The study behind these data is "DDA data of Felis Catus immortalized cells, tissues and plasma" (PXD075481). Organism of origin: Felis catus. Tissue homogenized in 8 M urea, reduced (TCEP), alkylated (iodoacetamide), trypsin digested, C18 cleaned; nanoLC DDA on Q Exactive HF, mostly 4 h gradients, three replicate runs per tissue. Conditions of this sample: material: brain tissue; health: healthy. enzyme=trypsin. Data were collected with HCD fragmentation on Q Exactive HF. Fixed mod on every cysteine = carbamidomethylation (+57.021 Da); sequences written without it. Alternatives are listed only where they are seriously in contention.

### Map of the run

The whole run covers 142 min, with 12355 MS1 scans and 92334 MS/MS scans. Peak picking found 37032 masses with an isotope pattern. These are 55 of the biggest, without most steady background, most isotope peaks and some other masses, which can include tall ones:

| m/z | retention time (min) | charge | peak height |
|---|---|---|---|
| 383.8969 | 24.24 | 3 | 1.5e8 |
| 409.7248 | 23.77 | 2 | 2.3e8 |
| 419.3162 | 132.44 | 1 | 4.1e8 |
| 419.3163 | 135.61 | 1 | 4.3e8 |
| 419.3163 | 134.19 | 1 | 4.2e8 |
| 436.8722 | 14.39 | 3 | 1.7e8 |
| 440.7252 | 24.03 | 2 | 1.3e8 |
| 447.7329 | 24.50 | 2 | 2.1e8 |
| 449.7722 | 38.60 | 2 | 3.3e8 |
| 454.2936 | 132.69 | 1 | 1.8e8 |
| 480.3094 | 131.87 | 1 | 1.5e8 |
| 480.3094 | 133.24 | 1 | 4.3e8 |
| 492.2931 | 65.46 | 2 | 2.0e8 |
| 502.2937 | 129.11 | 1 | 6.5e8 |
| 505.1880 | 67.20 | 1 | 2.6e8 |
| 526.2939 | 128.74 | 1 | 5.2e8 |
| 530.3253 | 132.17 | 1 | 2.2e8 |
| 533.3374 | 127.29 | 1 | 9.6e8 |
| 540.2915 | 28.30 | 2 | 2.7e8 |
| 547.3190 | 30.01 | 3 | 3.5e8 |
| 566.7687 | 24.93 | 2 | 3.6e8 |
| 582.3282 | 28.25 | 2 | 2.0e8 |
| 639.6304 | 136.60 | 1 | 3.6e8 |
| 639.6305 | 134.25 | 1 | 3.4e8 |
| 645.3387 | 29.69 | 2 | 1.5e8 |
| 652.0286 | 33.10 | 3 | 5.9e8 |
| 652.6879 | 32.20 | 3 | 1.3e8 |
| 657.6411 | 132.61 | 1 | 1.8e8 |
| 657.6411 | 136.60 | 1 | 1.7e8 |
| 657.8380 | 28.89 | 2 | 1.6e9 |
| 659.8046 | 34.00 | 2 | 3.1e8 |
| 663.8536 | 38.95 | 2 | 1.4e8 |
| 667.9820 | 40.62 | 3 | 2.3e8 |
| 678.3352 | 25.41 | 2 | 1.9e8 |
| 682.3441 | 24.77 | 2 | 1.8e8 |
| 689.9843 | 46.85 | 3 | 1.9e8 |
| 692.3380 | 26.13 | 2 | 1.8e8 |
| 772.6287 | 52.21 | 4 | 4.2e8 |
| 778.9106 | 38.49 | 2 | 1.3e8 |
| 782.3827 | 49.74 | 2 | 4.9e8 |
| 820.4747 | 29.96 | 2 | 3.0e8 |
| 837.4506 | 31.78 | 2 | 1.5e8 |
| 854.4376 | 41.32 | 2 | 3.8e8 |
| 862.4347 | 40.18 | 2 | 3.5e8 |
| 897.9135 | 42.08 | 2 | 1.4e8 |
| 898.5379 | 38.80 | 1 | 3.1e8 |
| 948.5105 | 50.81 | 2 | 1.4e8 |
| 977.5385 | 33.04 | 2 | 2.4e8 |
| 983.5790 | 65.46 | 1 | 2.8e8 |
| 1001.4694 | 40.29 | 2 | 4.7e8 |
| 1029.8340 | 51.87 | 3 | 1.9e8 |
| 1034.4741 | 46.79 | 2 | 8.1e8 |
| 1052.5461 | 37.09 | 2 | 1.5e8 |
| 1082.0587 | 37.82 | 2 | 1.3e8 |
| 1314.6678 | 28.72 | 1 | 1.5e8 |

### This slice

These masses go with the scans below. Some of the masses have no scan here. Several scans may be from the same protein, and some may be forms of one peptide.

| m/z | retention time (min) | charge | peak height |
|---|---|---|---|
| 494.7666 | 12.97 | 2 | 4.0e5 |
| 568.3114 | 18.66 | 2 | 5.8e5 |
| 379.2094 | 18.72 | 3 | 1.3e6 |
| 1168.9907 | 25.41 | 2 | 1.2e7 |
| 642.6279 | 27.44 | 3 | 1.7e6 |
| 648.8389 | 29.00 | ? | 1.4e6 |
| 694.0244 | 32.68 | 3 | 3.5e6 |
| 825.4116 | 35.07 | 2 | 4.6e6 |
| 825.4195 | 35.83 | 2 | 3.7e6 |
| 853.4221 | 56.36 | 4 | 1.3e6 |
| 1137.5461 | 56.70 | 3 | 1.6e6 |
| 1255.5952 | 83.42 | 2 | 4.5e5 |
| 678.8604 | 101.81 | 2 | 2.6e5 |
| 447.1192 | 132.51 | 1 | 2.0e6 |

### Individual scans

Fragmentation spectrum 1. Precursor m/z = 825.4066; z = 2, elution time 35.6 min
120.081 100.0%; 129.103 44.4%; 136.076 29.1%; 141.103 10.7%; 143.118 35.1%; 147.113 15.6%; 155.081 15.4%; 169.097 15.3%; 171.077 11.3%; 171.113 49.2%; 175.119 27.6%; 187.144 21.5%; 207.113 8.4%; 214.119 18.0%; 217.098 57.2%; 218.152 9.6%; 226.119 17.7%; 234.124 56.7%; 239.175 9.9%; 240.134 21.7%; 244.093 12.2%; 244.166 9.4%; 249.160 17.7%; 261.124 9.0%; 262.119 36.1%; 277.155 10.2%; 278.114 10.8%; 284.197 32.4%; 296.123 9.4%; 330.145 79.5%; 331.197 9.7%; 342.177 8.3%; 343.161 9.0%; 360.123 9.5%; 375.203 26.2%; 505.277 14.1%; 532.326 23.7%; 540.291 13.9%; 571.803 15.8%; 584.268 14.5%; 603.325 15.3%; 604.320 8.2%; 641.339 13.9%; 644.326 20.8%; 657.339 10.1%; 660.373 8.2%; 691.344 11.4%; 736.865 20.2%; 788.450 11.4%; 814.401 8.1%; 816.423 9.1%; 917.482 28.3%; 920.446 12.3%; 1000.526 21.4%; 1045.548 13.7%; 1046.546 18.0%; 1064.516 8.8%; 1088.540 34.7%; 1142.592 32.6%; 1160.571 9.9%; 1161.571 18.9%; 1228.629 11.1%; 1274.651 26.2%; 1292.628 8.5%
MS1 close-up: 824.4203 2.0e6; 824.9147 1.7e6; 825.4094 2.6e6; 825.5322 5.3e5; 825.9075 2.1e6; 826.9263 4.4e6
Top hit: IPM[Oxidation]DIM[Oxidation]EQQPFLR (confidence 95%)
Peak labels:
120.08  immonium F
917.48  y7
175.12  y1
532.33  y4
1000.53  y8-CH4SO
788.45  y6
1228.63  y10-CH4SO
1160.57  y9-NH3
1064.52  y8
1292.63  y10
660.37  y5
Looks chimeric with: AVIYNPATQADWTAK (2+, m/z 824.91): y1 147.11, b2 171.11, y2 218.15, b3 284.20, y4 505.28, y6 691.34, y8 920.45, y10 1088.54

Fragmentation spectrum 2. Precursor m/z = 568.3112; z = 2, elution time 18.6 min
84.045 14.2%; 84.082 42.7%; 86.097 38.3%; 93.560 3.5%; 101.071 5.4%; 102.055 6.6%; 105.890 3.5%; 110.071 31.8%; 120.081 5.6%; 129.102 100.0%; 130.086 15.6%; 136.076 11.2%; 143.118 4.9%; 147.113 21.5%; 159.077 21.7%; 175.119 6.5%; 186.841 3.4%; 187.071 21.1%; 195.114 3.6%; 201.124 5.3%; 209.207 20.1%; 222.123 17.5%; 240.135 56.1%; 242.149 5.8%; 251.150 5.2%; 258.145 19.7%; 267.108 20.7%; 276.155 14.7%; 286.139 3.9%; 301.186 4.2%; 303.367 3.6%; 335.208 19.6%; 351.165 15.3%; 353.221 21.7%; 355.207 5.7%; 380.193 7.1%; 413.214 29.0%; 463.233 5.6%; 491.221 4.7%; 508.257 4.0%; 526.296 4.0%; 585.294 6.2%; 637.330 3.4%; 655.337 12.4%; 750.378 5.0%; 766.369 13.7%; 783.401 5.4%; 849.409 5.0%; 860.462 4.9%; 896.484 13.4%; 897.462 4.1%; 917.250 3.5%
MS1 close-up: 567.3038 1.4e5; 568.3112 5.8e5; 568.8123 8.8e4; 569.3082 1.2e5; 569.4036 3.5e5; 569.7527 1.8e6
Top hit: [Gln->pyro-Glu]-QKLQELHEK (confidence 99%)
Peak labels:
129.10  y1-H2O
240.14  b2
84.08  immonium K-NH3
86.10  immonium L/I
110.07  immonium H
413.21  y3
353.22  b3
147.11  y1
267.11  int(HE)
258.15  y2-H2O
335.21  b3-H2O
222.12  b2-H2O
130.09  y1-NH3
276.16  y2
84.05  a1
766.37  y6-NH3
896.48  y7
655.34  y5
380.19  int(ELH)
102.06  immonium E
242.15  int(LQ)
101.07  immonium Q
783.40  y6
251.15  int(LH)
860.46  b7
526.30  y4
637.33  y5-H2O

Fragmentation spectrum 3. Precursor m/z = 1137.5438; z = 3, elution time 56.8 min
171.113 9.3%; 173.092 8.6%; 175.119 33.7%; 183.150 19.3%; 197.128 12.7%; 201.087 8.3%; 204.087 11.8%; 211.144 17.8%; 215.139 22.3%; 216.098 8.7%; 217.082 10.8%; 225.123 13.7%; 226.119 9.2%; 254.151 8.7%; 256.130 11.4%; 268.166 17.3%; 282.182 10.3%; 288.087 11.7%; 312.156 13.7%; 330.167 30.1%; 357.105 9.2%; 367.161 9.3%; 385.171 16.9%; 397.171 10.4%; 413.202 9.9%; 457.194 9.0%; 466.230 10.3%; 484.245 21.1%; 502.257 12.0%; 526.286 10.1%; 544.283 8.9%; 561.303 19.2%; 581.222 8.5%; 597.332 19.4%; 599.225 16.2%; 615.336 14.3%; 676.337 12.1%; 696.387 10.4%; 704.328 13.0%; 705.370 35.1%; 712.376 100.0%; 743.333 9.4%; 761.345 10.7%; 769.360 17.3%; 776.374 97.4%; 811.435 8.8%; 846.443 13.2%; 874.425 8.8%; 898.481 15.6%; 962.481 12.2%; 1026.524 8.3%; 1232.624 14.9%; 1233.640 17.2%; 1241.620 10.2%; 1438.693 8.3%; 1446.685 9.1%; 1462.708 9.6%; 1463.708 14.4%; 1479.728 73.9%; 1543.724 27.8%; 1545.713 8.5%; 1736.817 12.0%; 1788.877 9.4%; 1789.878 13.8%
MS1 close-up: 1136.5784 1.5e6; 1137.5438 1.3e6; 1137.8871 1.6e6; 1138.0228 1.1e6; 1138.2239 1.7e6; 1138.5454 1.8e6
Top hit: ATLTDLVPGTEYGVGISAVM[Oxidation]NSQQSVPATM[Oxidation]NAR (confidence 60%)
Peak labels:
712.38  y7-CH4SO
776.37  y7
175.12  y1
330.17  int(LTD)
484.25  b5-H2O
597.33  b6-H2O
268.17  b3-H2O
385.17  int(PGTE)
898.48  y9-CH4SO
615.34  b6
312.16  int(LTD-H2O)
962.48  y9
502.26  b5
1736.82  y16
256.13  int(PGT)
696.39  b7-H2O
1241.62  y12-CH4SO
1446.69  y28-NH3++
544.28  y5-CH4SO
254.15  int(VPG)
173.09  b2

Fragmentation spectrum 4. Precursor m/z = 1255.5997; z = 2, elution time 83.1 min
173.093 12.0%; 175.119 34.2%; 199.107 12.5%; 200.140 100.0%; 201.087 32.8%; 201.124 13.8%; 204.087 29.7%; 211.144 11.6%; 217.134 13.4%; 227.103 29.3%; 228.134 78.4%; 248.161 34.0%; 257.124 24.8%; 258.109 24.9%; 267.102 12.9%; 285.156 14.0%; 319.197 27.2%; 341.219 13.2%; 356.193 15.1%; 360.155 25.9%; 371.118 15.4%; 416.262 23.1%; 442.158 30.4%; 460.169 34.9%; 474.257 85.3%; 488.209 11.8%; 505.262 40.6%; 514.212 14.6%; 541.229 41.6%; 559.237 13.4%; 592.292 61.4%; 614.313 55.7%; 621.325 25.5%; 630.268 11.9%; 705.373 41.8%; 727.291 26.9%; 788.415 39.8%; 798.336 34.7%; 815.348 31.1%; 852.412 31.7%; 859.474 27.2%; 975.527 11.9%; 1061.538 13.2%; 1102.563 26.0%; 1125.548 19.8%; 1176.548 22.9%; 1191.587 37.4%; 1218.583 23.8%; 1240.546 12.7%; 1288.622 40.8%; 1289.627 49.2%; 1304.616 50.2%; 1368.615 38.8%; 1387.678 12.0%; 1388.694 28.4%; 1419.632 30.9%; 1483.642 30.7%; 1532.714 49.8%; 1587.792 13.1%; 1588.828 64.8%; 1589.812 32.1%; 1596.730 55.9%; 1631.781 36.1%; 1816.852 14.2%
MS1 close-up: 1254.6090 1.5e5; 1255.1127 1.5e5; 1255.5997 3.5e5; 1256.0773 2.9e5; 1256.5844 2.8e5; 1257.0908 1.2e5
Top hit: AEGSDVANAVLDGADCIM[Oxidation]LSGETAK (confidence 90%)
Peak labels:
200.14  y2-H2O
592.29  y6
1596.73  y15
1304.62  y13-CH4SO
705.37  y7
541.23  b6-H2O
505.26  y5
788.42  y8-CH4SO
1368.62  y13
460.17  b5
798.34  b9-NH3
201.09  b2
852.41  y8
815.35  b9
1483.64  y14
442.16  b5-H2O
319.20  y3
727.29  b8-NH3
258.11  b3
257.12  int(ANA)
356.19  int(VANA)
285.16  int(VAN)
201.12  y2-NH3
559.24  b6
1240.55  y11
173.09  a2
630.27  b7

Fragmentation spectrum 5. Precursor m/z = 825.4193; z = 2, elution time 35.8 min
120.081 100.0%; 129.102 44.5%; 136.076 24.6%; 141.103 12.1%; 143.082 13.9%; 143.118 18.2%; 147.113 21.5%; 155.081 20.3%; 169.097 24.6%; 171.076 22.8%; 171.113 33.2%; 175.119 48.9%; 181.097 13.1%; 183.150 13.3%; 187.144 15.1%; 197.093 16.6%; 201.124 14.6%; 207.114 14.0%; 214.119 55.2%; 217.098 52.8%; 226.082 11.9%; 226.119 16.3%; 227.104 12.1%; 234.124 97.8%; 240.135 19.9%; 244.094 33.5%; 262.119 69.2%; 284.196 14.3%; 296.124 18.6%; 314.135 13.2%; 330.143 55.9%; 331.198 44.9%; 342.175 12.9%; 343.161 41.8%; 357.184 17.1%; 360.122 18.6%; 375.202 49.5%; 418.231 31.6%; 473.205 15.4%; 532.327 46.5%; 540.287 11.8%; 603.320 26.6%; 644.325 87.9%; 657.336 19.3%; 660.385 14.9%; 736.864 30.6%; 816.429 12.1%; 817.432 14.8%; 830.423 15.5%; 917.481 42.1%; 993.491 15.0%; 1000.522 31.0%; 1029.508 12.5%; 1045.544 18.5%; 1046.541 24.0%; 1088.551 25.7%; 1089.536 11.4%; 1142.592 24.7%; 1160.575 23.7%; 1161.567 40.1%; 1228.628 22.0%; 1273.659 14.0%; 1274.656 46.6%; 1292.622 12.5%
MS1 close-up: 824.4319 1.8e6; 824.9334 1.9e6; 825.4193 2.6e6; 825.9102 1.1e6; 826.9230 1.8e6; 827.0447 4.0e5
The same precursor as scan 1 and at about the same time. The peaks in common include scan 1's y1, y4, y5, y7 and y10.
Top hit: IPM[Oxidation]DIM[Oxidation]EQQPFLR (confidence 99%)
Peak labels:
120.08  immonium F
175.12  y1
532.33  y4
917.48  y7
1000.52  y8-CH4SO
1160.58  y9-NH3
1228.63  y10-CH4SO
473.21  b4
660.39  y5
183.15  a2
1292.62  y10
Looks chimeric with: NFILDQTNVSAAAQR (2+, m/z 824.42): b2 262.12, b3 375.20, y6 603.32, y8 816.43, y10 1045.54

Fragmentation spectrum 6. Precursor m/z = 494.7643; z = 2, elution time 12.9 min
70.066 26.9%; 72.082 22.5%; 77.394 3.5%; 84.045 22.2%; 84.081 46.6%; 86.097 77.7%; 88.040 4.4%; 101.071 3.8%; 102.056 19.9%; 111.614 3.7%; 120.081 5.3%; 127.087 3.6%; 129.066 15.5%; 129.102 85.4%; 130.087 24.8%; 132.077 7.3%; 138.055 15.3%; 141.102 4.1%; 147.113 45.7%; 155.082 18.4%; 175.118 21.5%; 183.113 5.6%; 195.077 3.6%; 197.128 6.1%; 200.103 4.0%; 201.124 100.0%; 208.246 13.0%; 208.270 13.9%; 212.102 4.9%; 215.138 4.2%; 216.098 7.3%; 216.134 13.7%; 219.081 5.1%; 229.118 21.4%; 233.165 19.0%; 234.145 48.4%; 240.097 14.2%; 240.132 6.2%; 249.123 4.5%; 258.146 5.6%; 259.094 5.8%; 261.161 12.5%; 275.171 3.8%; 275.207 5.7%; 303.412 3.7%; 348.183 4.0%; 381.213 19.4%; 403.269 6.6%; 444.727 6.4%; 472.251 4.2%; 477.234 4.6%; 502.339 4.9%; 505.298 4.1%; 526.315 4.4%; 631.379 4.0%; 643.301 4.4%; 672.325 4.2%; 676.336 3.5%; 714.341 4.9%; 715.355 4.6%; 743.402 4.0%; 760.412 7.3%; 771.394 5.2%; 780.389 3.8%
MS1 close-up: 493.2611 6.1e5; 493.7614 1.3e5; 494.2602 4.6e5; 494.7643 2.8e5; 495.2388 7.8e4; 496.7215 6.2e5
Top hit: DLEEVKQK (confidence 90%)
Peak labels:
201.12  a2
129.10  y1-H2O
86.10  immonium L/I
84.08  immonium K-NH3
147.11  y1
130.09  y1-NH3
72.08  immonium V
84.05  immonium E-H2O
229.12  b2
102.06  immonium E
760.41  y6
403.27  y3
258.15  y2-NH3
502.34  y4
88.04  a1
743.40  y6-NH3
631.38  y5
275.17  y2
101.07  immonium Q

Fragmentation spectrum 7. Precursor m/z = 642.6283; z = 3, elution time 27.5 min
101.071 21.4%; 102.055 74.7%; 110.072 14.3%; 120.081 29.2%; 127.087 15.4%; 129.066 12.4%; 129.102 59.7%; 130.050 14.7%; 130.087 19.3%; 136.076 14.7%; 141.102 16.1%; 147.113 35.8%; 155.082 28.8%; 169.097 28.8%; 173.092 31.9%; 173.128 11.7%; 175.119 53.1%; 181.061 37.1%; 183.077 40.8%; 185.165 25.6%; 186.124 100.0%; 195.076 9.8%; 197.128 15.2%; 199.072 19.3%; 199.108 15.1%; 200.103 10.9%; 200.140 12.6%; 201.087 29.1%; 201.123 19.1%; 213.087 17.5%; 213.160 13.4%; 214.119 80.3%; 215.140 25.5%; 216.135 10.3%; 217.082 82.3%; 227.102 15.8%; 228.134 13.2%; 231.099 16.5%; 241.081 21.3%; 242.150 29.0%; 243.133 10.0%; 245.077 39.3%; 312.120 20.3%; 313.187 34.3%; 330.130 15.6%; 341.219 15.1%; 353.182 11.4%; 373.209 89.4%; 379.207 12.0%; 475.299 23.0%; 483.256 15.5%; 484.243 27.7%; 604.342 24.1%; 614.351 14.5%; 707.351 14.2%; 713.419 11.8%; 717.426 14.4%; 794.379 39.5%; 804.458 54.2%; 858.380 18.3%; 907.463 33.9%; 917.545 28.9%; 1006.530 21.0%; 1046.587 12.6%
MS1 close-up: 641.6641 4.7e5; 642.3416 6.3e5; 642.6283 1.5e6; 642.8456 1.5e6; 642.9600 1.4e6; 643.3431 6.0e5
Top hit: DEEEEM[Oxidation]TEISLEATKR (confidence 99%)
Peak labels:
217.08  a2
102.06  immonium E
804.46  y7
175.12  y1
245.08  b2
917.55  y8
604.34  y5
475.30  y4
717.43  y6
1046.59  y9

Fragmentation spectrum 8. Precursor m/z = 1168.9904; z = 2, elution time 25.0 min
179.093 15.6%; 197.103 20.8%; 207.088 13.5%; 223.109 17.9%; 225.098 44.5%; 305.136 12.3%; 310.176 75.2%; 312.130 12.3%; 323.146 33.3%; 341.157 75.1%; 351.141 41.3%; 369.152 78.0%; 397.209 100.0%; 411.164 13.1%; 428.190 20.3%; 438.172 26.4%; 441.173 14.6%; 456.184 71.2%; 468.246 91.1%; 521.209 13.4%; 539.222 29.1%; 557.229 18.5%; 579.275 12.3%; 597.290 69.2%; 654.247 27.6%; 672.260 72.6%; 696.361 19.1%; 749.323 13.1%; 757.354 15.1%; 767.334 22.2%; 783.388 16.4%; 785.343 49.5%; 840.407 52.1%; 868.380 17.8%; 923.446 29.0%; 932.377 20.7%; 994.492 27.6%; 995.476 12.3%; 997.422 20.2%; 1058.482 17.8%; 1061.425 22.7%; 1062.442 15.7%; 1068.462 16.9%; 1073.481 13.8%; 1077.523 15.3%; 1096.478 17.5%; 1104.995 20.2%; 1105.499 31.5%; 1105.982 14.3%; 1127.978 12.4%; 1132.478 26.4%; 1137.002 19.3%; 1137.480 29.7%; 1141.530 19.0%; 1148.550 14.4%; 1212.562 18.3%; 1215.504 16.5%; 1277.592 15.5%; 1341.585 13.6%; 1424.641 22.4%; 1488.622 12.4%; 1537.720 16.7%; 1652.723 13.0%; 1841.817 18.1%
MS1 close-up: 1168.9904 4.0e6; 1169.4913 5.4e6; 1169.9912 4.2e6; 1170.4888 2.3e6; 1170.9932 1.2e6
Top hit: GSSHSTDLM[Oxidation]EAM[Dioxidation]AMGSVEASYK (confidence 65%) / GSSHSTDLM[Oxidation]EAMAM[Dioxidation]GSVEASYK (confidence 25%)
Peak labels, assuming the first:
397.21  y3
468.25  y4
369.15  b4
310.18  y2
341.16  a4
672.26  b7
456.18  b5
597.29  y5
840.41  y8
785.34  b8
225.10  int(SH)
351.14  b4-H2O
539.22  b6-H2O
654.25  b7-H2O
438.17  b5-H2O
1061.43  b10
767.33  b8-H2O
197.10  int(SH-CO)
932.38  b9
428.19  a5
997.42  b10-CH4SO
696.36  y6
557.23  b6
868.38  b9-CH4SO
1068.46  b11-CH4SO
783.39  y7
441.17  int(HSTD)
207.09  int(SH-H2O)
312.13  int(SSH)
579.28  y5-H2O

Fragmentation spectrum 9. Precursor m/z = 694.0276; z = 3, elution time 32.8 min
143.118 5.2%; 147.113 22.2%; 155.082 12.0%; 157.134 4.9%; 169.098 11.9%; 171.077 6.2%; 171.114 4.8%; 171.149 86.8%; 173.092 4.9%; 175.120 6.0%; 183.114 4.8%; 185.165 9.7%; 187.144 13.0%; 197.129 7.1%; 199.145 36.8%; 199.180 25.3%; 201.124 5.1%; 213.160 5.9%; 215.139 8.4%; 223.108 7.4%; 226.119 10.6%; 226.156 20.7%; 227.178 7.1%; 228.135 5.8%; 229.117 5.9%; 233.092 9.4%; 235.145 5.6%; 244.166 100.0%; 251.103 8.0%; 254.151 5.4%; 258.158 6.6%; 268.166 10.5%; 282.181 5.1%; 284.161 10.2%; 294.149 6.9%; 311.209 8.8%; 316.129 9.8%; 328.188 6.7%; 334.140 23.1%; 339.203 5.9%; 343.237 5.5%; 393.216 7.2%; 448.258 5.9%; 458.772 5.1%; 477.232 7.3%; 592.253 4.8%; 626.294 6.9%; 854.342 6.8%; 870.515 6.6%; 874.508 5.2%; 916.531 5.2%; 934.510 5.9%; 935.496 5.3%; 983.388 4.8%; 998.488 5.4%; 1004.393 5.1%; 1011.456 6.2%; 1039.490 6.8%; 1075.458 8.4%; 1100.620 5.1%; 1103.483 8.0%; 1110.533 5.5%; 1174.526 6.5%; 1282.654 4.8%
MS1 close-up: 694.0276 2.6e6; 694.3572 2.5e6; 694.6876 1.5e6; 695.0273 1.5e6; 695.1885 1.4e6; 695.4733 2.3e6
Top hit: VVYSTLAGEQYHEM[Oxidation]LVPK (confidence 60%)
Peak labels:
244.17  y2
171.15  a2
199.15  b2
147.11  y1
226.16  y2-H2O
343.24  y3

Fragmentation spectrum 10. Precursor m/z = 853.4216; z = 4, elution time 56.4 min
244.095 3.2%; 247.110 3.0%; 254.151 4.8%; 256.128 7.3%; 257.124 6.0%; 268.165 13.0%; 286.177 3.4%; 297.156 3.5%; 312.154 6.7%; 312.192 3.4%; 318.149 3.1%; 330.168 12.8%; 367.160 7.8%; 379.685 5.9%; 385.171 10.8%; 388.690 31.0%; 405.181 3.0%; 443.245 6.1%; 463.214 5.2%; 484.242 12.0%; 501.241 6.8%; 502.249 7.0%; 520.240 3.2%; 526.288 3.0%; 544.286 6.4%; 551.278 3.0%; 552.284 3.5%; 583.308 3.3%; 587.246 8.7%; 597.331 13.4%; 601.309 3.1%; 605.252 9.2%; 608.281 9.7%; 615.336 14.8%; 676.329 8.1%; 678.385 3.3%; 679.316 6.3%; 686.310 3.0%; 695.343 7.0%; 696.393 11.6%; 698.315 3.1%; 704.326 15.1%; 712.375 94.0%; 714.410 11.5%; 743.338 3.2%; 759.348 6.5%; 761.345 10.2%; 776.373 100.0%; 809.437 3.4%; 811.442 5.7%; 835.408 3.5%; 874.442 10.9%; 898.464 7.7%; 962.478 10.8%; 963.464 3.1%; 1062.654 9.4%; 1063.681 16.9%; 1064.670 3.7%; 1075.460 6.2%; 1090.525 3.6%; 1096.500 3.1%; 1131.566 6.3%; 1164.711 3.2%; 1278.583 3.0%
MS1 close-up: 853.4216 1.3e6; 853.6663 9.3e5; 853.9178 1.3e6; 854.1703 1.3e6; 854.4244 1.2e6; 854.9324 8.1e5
Top hit: ATLTDLVPGTEYGVGISAVM[Oxidation]NSQQSVPATM[Oxidation]NAR (confidence 90%)
Peak labels:
776.37  y7
712.38  y7-CH4SO
388.69  y7++
615.34  b6
597.33  b6-H2O
268.17  b3-H2O
330.17  int(LTD)
484.24  b5-H2O
696.39  b7-H2O
714.41  b7
385.17  int(PGTE)
962.48  y9
608.28  y5
256.13  int(PGT)
502.25  b5
312.15  int(LTD-H2O)
759.35  y7-NH3
544.29  y5-CH4SO
679.32  y6
257.12  int(QQ)
379.69  y7-H2O++
811.44  b8
254.15  int(VPG)
1090.53  y10
286.18  b3
318.15  int(AVM[Oxidation])
247.11  int(VM[Oxidation])
405.18  int(SAVM[Oxidation])

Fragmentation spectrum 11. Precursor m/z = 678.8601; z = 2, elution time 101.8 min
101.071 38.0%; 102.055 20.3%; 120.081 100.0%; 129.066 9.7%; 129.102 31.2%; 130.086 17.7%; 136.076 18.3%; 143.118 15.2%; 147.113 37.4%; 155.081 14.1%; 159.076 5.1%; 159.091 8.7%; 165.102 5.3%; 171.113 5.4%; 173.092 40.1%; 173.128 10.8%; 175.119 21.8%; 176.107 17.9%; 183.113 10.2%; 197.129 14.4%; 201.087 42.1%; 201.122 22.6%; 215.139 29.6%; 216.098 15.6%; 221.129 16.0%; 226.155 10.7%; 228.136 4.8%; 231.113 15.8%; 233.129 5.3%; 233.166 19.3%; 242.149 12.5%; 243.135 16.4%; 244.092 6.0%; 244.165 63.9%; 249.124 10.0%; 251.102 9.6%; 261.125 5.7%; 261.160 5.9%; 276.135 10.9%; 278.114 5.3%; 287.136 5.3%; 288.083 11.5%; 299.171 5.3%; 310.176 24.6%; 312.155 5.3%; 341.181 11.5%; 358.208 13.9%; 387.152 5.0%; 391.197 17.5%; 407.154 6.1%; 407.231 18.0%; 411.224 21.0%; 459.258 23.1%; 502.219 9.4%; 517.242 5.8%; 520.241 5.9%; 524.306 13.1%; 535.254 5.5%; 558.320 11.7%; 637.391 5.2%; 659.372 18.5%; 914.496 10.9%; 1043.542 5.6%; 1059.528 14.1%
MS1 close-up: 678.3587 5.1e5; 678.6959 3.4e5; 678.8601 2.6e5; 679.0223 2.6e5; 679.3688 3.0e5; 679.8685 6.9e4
Top hit: AEIENYILTYK (confidence 99%)
Peak labels:
201.09  b2
173.09  a2
147.11  y1
129.10  y1-H2O
310.18  y2
411.22  y3
102.06  immonium E
136.08  immonium Y
130.09  y1-NH3
391.20  int(NYI)
524.31  y4
914.50  y7
407.15  int(ENY)
520.24  int(IENY)
1043.54  y8
637.39  y5

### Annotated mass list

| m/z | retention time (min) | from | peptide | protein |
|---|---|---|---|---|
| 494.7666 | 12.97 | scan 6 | DLEEVKQK | APOA1 |
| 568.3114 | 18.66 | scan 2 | [Gln->pyro-Glu]-QKLQELHEK | APOA1 |
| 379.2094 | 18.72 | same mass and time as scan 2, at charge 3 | [Gln->pyro-Glu]-QKLQELHEK | APOA1 |
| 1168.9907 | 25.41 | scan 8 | GSSHSTDLM[Oxidation]EAM[Dioxidation]AMGSVEASYK (site uncertain) | PKM |
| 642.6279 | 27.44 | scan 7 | DEEEEM[Oxidation]TEISLEATKR | TNR |
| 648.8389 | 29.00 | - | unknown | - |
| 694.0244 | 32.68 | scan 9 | VVYSTLAGEQYHEM[Oxidation]LVPK (uncertain) | TNR, if the peptide is right |
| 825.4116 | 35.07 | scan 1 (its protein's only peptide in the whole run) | IPM[Oxidation]DIM[Oxidation]EQQPFLR | SLC4A4 (rests on one peptide) |
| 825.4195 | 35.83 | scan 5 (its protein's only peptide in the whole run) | IPM[Oxidation]DIM[Oxidation]EQQPFLR | SLC4A4 (rests on one peptide) |
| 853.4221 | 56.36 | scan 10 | ATLTDLVPGTEYGVGISAVM[Oxidation]NSQQSVPATM[Oxidation]NAR | TNR |
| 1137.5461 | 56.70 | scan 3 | ATLTDLVPGTEYGVGISAVM[Oxidation]NSQQSVPATM[Oxidation]NAR (uncertain) | TNR, if the peptide is right |
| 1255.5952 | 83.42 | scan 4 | AEGSDVANAVLDGADCIM[Oxidation]LSGETAK | PKM |
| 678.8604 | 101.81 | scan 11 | AEIENYILTYK | TNR |
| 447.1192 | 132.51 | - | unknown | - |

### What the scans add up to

- Scans 2 and 6: 2 peptides of Apolipoprotein A-I (APOA1, A0ABI7YH13). These scans cover residues 162-169 and 205-213 of its 316 residues.
- Scans 4 and 8: 2 peptides of Pyruvate kinase PKM (PKM, P11979). These scans cover residues 343-367 and 401-422 of its 531 residues.
- Scans 7, 10 and 11: 3 peptides of Tenascin R (TNR, A0ABI7WG18). These scans cover residues 651-683, 812-827 and 1066-1076 of its 1358 residues. Scans 3 and 9 may belong here too.